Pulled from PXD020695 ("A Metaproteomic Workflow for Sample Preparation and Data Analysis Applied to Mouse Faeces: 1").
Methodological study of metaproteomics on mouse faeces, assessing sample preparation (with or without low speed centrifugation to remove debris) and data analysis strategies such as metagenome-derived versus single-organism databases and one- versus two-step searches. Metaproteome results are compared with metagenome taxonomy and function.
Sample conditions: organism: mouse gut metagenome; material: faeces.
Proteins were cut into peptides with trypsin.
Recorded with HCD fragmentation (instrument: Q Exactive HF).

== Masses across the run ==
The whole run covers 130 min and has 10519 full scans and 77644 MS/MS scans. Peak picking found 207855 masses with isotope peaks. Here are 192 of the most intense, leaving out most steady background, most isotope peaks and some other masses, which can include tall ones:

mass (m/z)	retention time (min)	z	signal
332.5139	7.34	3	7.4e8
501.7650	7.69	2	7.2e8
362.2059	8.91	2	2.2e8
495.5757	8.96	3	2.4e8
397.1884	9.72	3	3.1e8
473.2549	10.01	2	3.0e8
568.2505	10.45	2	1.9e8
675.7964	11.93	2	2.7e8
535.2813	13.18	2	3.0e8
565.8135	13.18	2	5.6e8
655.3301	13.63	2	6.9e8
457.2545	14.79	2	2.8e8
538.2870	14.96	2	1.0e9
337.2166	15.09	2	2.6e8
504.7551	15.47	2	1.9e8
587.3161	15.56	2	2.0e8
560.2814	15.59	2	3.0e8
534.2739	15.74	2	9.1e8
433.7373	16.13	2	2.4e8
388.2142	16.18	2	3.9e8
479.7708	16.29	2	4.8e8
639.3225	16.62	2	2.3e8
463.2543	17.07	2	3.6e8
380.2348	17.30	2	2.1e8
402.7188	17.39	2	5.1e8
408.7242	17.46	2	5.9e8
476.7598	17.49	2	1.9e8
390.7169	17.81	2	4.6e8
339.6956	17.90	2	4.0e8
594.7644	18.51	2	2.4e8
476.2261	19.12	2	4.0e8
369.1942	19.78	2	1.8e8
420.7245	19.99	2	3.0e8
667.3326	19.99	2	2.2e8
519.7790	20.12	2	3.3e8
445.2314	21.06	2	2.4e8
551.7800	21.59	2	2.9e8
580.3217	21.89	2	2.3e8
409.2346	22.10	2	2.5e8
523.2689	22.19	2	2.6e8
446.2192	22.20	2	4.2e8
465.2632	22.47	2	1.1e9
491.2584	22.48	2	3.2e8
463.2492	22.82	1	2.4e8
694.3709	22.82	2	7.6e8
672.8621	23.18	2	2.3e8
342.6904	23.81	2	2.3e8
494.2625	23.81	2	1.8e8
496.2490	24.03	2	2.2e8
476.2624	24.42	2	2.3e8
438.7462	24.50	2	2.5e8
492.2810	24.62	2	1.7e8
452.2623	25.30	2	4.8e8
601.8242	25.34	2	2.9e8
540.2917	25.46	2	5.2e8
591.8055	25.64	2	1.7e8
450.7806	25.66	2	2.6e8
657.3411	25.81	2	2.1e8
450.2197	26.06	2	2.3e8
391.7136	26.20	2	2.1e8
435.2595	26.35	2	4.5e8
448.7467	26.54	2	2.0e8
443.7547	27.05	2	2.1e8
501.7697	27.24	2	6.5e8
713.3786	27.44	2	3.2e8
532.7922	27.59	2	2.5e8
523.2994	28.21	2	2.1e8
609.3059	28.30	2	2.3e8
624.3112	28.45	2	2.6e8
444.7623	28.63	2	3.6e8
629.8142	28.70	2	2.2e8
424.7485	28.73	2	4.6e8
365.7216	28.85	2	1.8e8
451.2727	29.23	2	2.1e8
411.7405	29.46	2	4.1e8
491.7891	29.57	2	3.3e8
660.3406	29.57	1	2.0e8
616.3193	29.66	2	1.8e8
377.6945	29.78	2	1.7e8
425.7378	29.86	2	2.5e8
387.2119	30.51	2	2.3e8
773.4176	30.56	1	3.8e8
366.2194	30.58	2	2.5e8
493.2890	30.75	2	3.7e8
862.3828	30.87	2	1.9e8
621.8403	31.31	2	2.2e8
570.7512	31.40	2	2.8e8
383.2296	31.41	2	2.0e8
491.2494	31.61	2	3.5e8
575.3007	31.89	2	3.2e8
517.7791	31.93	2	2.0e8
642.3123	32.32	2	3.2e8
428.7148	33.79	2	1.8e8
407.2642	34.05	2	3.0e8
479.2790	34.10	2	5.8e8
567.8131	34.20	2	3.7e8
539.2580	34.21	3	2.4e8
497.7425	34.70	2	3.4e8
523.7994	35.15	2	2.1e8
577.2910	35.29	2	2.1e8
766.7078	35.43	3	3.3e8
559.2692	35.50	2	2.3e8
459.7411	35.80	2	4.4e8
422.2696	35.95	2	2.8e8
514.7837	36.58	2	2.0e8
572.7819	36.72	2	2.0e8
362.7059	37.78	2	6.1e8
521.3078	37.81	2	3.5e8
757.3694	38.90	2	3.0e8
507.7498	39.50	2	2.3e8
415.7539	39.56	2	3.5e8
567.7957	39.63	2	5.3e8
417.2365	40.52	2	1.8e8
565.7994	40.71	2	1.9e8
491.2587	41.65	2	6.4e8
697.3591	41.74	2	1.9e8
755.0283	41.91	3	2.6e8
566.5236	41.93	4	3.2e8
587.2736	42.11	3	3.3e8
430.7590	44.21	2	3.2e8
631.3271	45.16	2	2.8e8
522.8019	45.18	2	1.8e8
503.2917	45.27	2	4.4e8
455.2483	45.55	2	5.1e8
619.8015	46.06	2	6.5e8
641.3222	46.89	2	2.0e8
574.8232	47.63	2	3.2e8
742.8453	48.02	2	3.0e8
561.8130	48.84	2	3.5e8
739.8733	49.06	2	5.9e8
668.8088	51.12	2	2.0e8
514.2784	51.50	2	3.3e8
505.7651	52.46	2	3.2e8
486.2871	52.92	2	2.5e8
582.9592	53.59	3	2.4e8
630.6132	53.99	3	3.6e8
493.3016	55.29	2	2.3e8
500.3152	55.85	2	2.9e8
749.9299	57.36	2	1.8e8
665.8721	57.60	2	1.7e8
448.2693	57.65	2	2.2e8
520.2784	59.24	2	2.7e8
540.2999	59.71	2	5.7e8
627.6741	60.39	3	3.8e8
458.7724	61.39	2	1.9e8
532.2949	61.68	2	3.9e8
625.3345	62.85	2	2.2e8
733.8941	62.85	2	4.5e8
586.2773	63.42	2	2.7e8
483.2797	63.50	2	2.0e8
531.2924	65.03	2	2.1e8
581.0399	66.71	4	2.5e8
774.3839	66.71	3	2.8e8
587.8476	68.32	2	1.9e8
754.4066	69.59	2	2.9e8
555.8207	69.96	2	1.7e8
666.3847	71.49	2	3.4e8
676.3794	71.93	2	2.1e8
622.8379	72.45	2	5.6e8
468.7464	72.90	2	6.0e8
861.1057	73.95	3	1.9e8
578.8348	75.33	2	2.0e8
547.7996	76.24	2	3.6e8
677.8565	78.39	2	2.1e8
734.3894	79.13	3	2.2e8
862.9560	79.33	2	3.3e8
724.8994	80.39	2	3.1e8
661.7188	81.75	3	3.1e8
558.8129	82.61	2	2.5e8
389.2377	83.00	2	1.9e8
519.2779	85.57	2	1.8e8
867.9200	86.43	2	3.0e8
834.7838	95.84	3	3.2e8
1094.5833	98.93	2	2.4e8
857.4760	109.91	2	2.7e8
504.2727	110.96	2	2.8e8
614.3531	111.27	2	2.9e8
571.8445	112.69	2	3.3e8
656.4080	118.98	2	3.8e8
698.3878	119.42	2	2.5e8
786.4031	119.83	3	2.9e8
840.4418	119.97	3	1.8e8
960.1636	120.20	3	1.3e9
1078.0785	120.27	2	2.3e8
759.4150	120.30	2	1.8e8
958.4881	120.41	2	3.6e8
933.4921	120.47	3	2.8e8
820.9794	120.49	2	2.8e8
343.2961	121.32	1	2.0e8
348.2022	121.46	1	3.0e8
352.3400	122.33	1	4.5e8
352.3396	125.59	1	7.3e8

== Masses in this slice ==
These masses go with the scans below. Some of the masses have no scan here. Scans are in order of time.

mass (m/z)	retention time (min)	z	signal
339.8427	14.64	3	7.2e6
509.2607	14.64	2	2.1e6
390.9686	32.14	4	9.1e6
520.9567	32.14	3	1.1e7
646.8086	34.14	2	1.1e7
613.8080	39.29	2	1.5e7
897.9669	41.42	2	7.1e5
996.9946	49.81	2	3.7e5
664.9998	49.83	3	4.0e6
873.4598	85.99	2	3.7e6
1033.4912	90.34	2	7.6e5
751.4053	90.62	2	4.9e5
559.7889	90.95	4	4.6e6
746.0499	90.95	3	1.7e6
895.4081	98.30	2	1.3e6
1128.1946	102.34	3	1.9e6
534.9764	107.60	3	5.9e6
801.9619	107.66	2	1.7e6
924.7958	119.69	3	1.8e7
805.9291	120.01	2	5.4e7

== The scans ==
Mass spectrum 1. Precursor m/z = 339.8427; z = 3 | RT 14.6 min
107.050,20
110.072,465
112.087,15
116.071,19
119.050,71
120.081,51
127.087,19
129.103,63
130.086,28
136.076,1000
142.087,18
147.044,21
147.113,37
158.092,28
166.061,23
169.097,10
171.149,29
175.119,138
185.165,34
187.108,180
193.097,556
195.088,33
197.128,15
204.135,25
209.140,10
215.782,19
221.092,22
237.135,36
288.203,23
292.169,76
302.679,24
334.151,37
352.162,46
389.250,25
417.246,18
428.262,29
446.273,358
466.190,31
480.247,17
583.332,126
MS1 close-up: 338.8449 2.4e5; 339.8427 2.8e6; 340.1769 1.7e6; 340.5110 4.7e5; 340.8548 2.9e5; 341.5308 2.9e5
Putative peptide: GYDVHGTIR
Confidence: confident
Peak assignments: imm H at 110.072, imm R-17 at 112.087, imm Y at 136.076, y1-17 at 158.092, y1 at 175.119, a2 at 193.097, internal-HG at 195.088, internal-VH-28 at 209.140, b2 at 221.092, internal-VH at 237.135, y2 at 288.203, y5(2+) at 292.169, internal-DVH at 352.162, y3 at 389.250, y4-18 at 428.262, y4 at 446.273, y5 at 583.332

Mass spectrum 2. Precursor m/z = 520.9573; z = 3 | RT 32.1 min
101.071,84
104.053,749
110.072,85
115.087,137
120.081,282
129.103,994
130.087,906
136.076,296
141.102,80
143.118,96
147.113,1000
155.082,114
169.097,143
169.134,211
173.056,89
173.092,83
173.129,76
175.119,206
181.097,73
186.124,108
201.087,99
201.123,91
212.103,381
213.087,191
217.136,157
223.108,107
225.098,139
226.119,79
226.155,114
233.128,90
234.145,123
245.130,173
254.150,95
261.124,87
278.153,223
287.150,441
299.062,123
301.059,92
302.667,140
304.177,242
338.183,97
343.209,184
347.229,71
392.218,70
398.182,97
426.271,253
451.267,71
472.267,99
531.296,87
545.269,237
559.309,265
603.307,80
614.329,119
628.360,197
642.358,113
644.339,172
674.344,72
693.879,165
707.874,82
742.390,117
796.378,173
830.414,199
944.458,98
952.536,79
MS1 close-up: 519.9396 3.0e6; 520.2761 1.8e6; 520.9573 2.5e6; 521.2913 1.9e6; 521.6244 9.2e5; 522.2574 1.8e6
Putative peptide: FRPAMATVRPGVMK
Confidence: confident
Peak assignments: imm M at 104.053, imm F at 120.081, y1-18 at 129.103, y1-17 at 130.087, y1 at 147.113, internal-PGV at 254.150, y2-17 at 261.124, y2 at 278.153, b2-17 at 287.150, b2 at 304.177, b4 at 472.267, y5 at 531.296, b5 at 603.307, b12(2+) at 642.358, b6 at 674.344, b13(2+) at 707.874

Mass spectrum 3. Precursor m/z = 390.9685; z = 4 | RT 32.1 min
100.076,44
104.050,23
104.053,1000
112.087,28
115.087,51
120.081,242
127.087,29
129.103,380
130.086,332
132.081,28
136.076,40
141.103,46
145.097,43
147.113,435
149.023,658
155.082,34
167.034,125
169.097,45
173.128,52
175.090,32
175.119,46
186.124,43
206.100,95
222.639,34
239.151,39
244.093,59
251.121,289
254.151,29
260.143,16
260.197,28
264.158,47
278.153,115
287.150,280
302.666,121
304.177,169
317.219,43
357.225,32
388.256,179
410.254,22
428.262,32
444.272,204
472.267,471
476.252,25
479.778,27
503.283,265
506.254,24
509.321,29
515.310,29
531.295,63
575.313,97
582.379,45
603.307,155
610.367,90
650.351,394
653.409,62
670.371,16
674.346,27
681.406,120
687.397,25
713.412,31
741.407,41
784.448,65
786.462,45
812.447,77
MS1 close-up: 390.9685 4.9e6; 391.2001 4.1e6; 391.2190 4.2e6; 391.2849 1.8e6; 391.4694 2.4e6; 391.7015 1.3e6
The same neutral mass as scan 2, at another charge and at about the same time. Recurring here: scan 2's b2, b4, b5, b6, y1, y2 and y5.
Putative peptide: FRPAMATVRPGVMK
Confidence: confident
Peak assignments: imm M at 104.053, imm R-17 at 112.087, imm F at 120.081, internal-PG-28 at 127.087, y1-18 at 129.103, y1-17 at 130.086, internal-PA-28 at 141.103, y1 at 147.113, internal-PG at 155.082, internal-PA at 169.097, internal-PGV at 254.151, y2-18 at 260.143, y2 at 278.153, b2-17 at 287.150, b2 at 304.177, internal-TVR at 357.225, internal-VRPG at 410.254, internal-ATVR at 428.262, a4 at 444.272, b4 at 472.267, y9(2+) at 479.778, y5 at 531.295, a5 at 575.313, b5 at 603.307, y6-17 at 670.371, b6 at 674.346, y6 at 687.397, y7 at 786.462

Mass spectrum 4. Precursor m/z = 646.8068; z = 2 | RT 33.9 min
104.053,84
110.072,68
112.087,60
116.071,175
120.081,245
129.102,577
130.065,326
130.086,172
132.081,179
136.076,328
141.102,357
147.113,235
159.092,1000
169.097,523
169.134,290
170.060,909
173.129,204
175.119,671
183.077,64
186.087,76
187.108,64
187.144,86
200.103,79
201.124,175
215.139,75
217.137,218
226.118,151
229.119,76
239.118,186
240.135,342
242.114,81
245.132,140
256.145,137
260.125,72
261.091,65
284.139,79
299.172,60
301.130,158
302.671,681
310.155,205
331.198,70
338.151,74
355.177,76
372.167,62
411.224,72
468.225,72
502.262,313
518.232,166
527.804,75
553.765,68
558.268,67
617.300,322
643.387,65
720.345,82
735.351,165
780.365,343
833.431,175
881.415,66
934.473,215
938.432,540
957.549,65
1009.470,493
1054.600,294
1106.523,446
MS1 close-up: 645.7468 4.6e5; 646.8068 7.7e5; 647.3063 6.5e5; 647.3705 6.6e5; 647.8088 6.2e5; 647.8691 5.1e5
Putative peptide: WPAGTYVNNDR
Confidence: confident
Peak assignments: imm R-17 at 112.087, imm Y at 136.076, imm W at 159.092, y1 at 175.119, internal-PAG at 226.118, a2 at 256.145, b2 at 284.139, b3 at 355.177, y4 at 518.232, y10(2+) at 553.765, y5 at 617.300, y6 at 780.365, y7 at 881.415, y8 at 938.432, y9 at 1009.470, y10 at 1106.523

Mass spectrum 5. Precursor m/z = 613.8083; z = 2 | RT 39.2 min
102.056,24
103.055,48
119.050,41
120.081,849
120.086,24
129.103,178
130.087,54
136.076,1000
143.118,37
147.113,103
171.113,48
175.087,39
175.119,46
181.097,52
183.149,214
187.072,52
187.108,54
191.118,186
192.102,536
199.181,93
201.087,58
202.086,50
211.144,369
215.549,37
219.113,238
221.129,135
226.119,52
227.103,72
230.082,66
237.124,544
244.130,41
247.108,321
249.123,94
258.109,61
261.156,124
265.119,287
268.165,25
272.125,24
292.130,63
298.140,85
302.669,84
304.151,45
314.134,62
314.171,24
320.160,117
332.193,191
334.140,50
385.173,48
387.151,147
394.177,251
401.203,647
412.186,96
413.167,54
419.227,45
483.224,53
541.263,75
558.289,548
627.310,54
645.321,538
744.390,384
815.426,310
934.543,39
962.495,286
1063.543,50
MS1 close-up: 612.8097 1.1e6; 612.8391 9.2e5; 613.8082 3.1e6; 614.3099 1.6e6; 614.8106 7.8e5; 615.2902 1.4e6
Putative peptide: YTFAVSPEANK
Confidence: confident
Peak assignments: imm E at 102.056, imm F at 120.081, y1-18 at 129.103, y1-17 at 130.087, imm Y at 136.076, internal-AV-28 at 143.118, y1 at 147.113, internal-AV at 171.113, internal-VS at 187.108, internal-FA-28 at 191.118, internal-EA at 201.087, internal-FA at 219.113, internal-TF-28 at 221.129, internal-PE at 227.103, a2 at 237.124, y2-17 at 244.130, b2-18 at 247.108, internal-TF at 249.123, y2 at 261.156, b2 at 265.119, internal-PEA at 298.140, internal-SPE at 314.134, internal-TFA at 320.160, y3 at 332.193, internal-SPEA at 385.173, b3-18 at 394.177, b3 at 412.186, internal-TFAV at 419.227, b4 at 483.224, y5-17 at 541.263, y5 at 558.289, y6-18 at 627.310, y6 at 645.321, y7 at 744.390, y8 at 815.426, y9 at 962.495, y10 at 1063.543

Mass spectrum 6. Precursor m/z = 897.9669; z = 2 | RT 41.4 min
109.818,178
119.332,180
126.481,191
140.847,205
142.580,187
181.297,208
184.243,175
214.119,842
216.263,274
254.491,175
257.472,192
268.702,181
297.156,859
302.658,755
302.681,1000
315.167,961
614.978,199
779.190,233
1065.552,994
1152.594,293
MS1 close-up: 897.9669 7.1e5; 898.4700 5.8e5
Putative peptide: VNTISQSPTFTTAGSGVK
Confidence: tentative
Peak assignments: b2 at 214.119, b3-18 at 297.156, b3 at 315.167, y11 at 1065.552, y12 at 1152.594

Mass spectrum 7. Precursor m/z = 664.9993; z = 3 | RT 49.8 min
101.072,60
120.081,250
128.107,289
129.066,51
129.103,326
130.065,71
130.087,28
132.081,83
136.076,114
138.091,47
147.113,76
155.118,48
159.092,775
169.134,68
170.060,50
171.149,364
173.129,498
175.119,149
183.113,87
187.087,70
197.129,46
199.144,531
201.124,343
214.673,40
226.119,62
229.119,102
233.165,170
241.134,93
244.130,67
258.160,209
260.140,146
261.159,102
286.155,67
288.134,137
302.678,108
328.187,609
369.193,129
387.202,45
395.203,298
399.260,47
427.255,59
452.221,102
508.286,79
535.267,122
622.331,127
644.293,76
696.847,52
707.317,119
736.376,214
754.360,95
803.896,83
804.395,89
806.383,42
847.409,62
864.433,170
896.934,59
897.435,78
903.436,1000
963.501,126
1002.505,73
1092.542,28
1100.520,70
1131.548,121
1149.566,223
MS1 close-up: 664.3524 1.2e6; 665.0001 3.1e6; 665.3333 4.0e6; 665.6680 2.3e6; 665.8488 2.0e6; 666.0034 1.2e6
Putative peptide: VTWVDDKGEVQNNIGYR
Confidence: confident
Peak assignments: imm Q at 101.072, imm Y at 136.076, imm W at 159.092, a2 at 173.129, y1 at 175.119, b2-18 at 183.113, b2 at 201.124, b3-18 at 369.193, b3 at 387.202, y3 at 395.203, y4 at 508.286, y5 at 622.331, y12(2+) at 696.847, y6 at 736.376, y13(2+) at 754.360, y14(2+) at 803.896, y14(2+) 13C at 804.395, y7-17 at 847.409, y7 at 864.433, y15(2+) at 896.934, y15(2+) 13C at 897.435, y8 at 963.501, y9 at 1092.542, y10-18 at 1131.548, y10 at 1149.566

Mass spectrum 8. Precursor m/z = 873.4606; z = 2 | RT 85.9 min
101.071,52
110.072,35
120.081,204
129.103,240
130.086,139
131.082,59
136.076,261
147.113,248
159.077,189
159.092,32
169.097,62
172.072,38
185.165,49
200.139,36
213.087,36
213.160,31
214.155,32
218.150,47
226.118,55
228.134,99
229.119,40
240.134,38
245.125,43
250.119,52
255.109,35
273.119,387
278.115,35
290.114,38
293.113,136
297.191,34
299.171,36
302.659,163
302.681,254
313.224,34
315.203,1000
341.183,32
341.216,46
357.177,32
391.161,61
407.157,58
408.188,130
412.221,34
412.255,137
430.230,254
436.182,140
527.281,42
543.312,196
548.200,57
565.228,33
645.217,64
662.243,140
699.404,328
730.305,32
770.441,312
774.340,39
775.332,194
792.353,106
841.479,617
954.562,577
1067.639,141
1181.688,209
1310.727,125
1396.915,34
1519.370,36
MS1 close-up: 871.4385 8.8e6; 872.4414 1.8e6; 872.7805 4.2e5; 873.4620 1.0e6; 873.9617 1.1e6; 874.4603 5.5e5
Putative peptide: TGNYENLLAAGVIDPAK
Confidence: confident
Peak assignments: y1-18 at 129.103, y1-17 at 130.086, a2 at 131.082, imm Y at 136.076, y1 at 147.113, b2 at 159.077, internal-PA at 169.097, internal-GN at 172.072, internal-VI-28 at 185.165, y2-18 at 200.139, internal-DP at 213.087, internal-VI at 213.160, y2 at 218.150, internal-NL at 228.134, internal-ID at 229.119, a3 at 245.125, internal-NY-28 at 250.119, b3-18 at 255.109, b3 at 273.119, internal-NY at 278.115, internal-YE at 293.113, y3-18 at 297.191, internal-AAGV at 299.171, y3 at 315.203, internal-NLL at 341.216, internal-ENL at 357.177, internal-NYE at 407.157, a4 at 408.188, y4-18 at 412.221, internal-NLLA at 412.255, y4 at 430.230, b4 at 436.182, y5 at 543.312, b5-17 at 548.200, b5 at 565.228, b6-17 at 662.243, y7 at 699.404, y8 at 770.441, b7-18 at 774.340, b7-17 at 775.332, b7 at 792.353, y9 at 841.479, y10 at 954.562, y11 at 1067.639, y12 at 1181.688, y13 at 1310.727

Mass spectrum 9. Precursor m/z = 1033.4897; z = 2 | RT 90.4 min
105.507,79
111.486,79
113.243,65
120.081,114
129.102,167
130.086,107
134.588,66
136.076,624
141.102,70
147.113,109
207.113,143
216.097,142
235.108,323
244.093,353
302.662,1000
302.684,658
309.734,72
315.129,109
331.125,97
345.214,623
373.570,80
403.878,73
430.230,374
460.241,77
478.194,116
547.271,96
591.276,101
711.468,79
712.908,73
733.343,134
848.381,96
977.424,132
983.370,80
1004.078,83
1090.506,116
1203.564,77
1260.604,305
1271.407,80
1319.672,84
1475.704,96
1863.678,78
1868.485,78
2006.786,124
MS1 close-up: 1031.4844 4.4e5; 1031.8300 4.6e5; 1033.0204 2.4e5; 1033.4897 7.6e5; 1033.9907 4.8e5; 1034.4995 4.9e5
Putative peptide: YAENLNTGLIEDWSDPTK
Confidence: confident
Peak assignments: y1-18 at 129.102, y1-17 at 130.086, imm Y at 136.076, y1 at 147.113, a2 at 207.113, internal-NT at 216.097, b2 at 235.108, internal-EN at 244.093, internal-AEN at 315.129, y3 at 345.214, y4 at 460.241, b4 at 478.194, y5 at 547.271, b5 at 591.276, y7 at 848.381, y8 at 977.424, y9 at 1090.506, y11 at 1260.604, y13 at 1475.704

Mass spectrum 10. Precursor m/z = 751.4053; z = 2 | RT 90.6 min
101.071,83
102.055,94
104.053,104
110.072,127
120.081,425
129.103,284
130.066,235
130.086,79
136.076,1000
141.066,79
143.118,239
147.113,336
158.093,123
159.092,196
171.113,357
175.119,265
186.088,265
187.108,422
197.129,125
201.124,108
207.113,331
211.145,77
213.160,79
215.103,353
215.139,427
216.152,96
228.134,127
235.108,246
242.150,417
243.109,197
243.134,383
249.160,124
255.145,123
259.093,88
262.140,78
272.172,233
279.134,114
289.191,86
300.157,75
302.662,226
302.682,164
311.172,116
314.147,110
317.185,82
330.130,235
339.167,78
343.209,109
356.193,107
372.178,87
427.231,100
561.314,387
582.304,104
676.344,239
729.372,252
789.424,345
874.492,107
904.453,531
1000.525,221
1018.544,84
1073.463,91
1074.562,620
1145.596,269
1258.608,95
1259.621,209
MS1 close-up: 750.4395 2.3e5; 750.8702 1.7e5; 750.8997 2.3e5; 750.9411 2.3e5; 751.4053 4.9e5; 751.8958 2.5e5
Putative peptide: AGINAGIDIDAFAPR selected as M+1
Confidence: fairly confident
Peak assignments: a2 at 101.071, imm F at 120.081, y1-17 at 158.093, y1 at 175.119, b3 at 242.150, internal-NAG at 243.109, y2-17 at 255.145, y2 at 272.172, internal-IDA at 300.157, b4-17 at 339.167, y3 at 343.209, b4 at 356.193, b5 at 427.231, y5 at 561.314, y6 at 676.344, y7 at 789.424, y8 at 904.453, y10 at 1074.562, y11 at 1145.596

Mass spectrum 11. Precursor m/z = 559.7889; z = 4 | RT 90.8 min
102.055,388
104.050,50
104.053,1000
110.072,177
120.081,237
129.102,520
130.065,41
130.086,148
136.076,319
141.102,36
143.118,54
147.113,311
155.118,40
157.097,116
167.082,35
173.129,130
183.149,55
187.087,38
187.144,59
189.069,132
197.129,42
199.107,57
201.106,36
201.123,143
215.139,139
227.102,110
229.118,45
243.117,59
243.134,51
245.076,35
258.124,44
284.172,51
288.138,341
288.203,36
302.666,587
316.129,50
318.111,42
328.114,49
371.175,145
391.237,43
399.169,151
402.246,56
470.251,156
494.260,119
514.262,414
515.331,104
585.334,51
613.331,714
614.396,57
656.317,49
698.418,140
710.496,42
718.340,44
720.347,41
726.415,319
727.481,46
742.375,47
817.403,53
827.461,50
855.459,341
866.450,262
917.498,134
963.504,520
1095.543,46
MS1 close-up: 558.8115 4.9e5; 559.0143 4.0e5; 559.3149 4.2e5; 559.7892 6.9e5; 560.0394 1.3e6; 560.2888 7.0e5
Putative peptide: LRDEVIEMGVMPPIADWHK
Confidence: confident
Peak assignments: imm E at 102.055, imm M at 104.053, imm H at 110.072, y1-18 at 129.102, y1-17 at 130.086, y1 at 147.113, internal-GV at 157.097, internal-MG at 189.069, internal-EV-28 at 201.123, internal-IE-28 at 215.139, internal-EV at 229.118, internal-IE at 243.134, internal-DE at 245.076, y2 at 284.172, internal-MGV at 288.138, internal-EMG at 318.111, y3 at 470.251, internal-PPIAD at 494.260, b4 at 514.262, a5 at 585.334, b5 at 613.331, y5 at 656.317, a6 at 698.418, internal-PIADWH at 720.347, b6 at 726.415, a7 at 827.461, b7 at 855.459, y7 at 866.450, y8 at 963.504

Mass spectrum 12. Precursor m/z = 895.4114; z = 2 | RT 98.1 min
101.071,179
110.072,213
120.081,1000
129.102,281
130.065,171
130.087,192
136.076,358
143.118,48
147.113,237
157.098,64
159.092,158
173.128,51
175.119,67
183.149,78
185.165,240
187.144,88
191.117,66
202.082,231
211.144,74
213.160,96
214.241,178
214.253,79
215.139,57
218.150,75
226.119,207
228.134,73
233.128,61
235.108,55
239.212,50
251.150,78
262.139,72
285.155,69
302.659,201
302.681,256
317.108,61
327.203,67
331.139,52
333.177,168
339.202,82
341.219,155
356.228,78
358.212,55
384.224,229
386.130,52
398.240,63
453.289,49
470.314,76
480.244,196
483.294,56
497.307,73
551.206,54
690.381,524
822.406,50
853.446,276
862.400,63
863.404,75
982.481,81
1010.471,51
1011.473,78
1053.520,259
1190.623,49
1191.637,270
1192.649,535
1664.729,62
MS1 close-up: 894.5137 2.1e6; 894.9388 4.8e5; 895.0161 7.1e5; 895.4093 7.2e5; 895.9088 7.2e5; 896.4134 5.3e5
Putative peptide: FSNSDWAEYPLFADK
Confidence: confident
Peak assignments: imm F at 120.081, y1-18 at 129.102, y1-17 at 130.087, imm Y at 136.076, y1 at 147.113, imm W at 159.092, b2 at 235.108, y2 at 262.139, internal-NSD at 317.108, b3-18 at 331.139, y3 at 333.177, internal-PLF at 358.212, y4 at 480.244, b5 at 551.206, y6 at 690.381, y7 at 853.446, y8 at 982.481, y9 at 1053.520

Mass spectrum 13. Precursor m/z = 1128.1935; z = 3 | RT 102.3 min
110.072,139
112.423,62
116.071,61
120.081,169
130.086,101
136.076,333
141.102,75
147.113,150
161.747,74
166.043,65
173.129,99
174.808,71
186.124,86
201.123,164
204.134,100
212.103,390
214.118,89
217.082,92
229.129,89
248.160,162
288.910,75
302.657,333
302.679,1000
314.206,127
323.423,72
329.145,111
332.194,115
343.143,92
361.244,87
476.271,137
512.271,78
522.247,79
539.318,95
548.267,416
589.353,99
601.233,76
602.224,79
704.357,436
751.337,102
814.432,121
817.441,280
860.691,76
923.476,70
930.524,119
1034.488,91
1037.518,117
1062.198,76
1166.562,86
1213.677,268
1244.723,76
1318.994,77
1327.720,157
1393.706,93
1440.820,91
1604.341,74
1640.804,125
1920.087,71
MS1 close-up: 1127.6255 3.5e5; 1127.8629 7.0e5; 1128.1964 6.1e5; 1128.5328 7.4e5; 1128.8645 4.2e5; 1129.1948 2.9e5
Putative peptide: SGDPNMGNSPVPTHWYPYTLENGNYLDITK selected as M+2
Confidence: leaning
Other possibilities: SGDPNMGN(deam)SPVPTHWYPYTLENGNYLDITK selected as M+1 [doubtful]
A deamidated peptide is hard to tell from a heavier isotope of the unmodified one.
Peak assignments for the leading candidate: imm H at 110.072, y2-17(2+) at 116.071, y1-17 at 130.086, imm Y at 136.076, y1 at 147.113, y2 at 248.160, internal-PNM at 343.143, y3 at 361.244, y4 at 476.271, internal-PTHW at 522.247, y5 at 589.353, b6 at 602.224, y8 at 923.476, y9 at 1037.518, y10 at 1166.562, y14 at 1640.804

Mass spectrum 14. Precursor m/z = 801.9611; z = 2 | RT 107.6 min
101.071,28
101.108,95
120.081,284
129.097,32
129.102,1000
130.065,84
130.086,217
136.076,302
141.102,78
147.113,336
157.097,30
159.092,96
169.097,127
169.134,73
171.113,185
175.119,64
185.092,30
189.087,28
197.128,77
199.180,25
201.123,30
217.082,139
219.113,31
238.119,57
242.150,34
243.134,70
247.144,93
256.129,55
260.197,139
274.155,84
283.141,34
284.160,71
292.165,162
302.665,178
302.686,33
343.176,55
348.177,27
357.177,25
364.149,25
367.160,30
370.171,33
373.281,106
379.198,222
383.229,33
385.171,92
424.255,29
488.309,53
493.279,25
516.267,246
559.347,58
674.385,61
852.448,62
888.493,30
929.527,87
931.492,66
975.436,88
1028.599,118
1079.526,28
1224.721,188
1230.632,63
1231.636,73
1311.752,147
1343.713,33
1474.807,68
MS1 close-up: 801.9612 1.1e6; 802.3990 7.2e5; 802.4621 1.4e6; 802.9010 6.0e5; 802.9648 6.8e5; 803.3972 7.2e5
Putative peptide: KYSPVVQELADLIK
Confidence: confident
Peak assignments: imm Q at 101.071, a1 at 101.108, y1-18 at 129.102, y1-17 at 130.086, imm Y at 136.076, y1 at 147.113, y2 at 260.197, b2-18 at 274.155, internal-SPV at 284.160, b2 at 292.165, internal-VQE at 357.177, y3 at 373.281, b3 at 379.198, internal-SPVV at 383.229, internal-PVVQ at 424.255, y4 at 488.309, y5 at 559.347, b6 at 674.385, y8 at 929.527, b8 at 931.492, y9 at 1028.599, y11 at 1224.721, b11 at 1230.632, b11 13C at 1231.636, y12 at 1311.752, b12 at 1343.713, y13 at 1474.807

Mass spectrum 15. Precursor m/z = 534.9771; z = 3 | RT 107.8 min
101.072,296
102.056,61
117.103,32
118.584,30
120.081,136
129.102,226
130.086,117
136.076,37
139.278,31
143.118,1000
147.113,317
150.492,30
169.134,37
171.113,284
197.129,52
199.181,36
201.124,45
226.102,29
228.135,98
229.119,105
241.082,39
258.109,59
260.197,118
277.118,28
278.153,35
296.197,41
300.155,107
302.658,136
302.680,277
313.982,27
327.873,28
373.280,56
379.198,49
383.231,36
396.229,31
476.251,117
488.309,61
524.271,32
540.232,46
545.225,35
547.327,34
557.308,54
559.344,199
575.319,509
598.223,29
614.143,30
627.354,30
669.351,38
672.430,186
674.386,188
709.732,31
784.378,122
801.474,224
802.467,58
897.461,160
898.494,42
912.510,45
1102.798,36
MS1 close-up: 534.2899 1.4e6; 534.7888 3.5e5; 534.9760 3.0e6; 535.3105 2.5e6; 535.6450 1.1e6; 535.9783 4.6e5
The same neutral mass as scan 14, at another charge and at about the same time. Shared peaks include scan 14's b3, b6, y1, y2, y3, y4 and y5.
Putative peptide: KYSPVVQELADLIK
Confidence: confident
Peak assignments: imm Q at 101.072, imm E at 102.056, y1-18 at 129.102, y1-17 at 130.086, imm Y at 136.076, y1 at 147.113, y2 at 260.197, internal-PVV at 296.197, internal-LAD at 300.155, y3 at 373.280, b3 at 379.198, internal-SPVV at 383.231, b4 at 476.251, y4 at 488.309, a5 at 547.327, b5-18 at 557.308, y5 at 559.344, b5 at 575.319, y6 at 672.430, b6 at 674.386, y7 at 801.474, y8-17 at 912.510

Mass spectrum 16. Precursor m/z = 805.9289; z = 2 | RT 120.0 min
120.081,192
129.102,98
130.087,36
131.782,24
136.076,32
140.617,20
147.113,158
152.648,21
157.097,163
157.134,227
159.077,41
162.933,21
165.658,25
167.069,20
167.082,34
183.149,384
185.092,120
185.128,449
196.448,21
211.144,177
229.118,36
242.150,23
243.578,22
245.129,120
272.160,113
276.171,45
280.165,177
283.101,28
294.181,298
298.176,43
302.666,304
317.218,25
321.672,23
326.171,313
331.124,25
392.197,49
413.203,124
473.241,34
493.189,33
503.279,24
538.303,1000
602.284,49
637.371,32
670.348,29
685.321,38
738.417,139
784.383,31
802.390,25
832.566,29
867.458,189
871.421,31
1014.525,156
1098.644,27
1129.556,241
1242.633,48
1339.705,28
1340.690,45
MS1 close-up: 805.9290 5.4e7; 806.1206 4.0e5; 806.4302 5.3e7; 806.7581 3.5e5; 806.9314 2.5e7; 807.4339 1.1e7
Putative peptide: LASPLDFETVPFFK
Confidence: confident
Peak assignments: imm F at 120.081, y1-18 at 129.102, y1-17 at 130.087, y1 at 147.113, internal-SP-28 at 157.097, a2 at 157.134, internal-AS at 159.077, internal-SP-18 at 167.082, internal-PL-28 at 183.149, internal-SP at 185.092, b2 at 185.128, internal-PL at 211.144, internal-LD at 229.118, internal-PF at 245.129, b3 at 272.160, y2-18 at 276.171, internal-SPL-18 at 280.165, y2 at 294.181, internal-SPL at 298.176, internal-PLD at 326.171, internal-PFF at 392.197, internal-SPLD at 413.203, internal-PLDF at 473.241, internal-DFET at 493.189, y4 at 538.303, internal-PLDFE at 602.284, y5 at 637.371, y11(2+) at 670.348, y6 at 738.417, y7 at 867.458, y8 at 1014.525, y9 at 1129.556, y10 at 1242.633

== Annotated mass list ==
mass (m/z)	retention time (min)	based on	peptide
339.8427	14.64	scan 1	GYDVHGTIR
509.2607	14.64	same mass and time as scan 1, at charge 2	GYDVHGTIR
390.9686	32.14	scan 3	FRPAMATVRPGVMK
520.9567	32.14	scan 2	FRPAMATVRPGVMK
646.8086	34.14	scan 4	WPAGTYVNNDR
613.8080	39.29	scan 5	YTFAVSPEANK
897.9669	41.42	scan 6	VNTISQSPTFTTAGSGVK (uncertain)
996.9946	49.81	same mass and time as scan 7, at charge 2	VTWVDDKGEVQNNIGYR
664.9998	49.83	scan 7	VTWVDDKGEVQNNIGYR
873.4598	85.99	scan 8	TGNYENLLAAGVIDPAK
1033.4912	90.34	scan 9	YAENLNTGLIEDWSDPTK
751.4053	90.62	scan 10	AGINAGIDIDAFAPR selected as M+1
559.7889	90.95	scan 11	LRDEVIEMGVMPPIADWHK
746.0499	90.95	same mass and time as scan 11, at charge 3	LRDEVIEMGVMPPIADWHK
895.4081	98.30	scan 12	FSNSDWAEYPLFADK
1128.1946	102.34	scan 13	SGDPNMGNSPVPTHWYPYTLENGNYLDITK selected as M+2 (uncertain)
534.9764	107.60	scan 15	KYSPVVQELADLIK
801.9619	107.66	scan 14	KYSPVVQELADLIK
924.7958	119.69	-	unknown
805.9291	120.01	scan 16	LASPLDFETVPFFK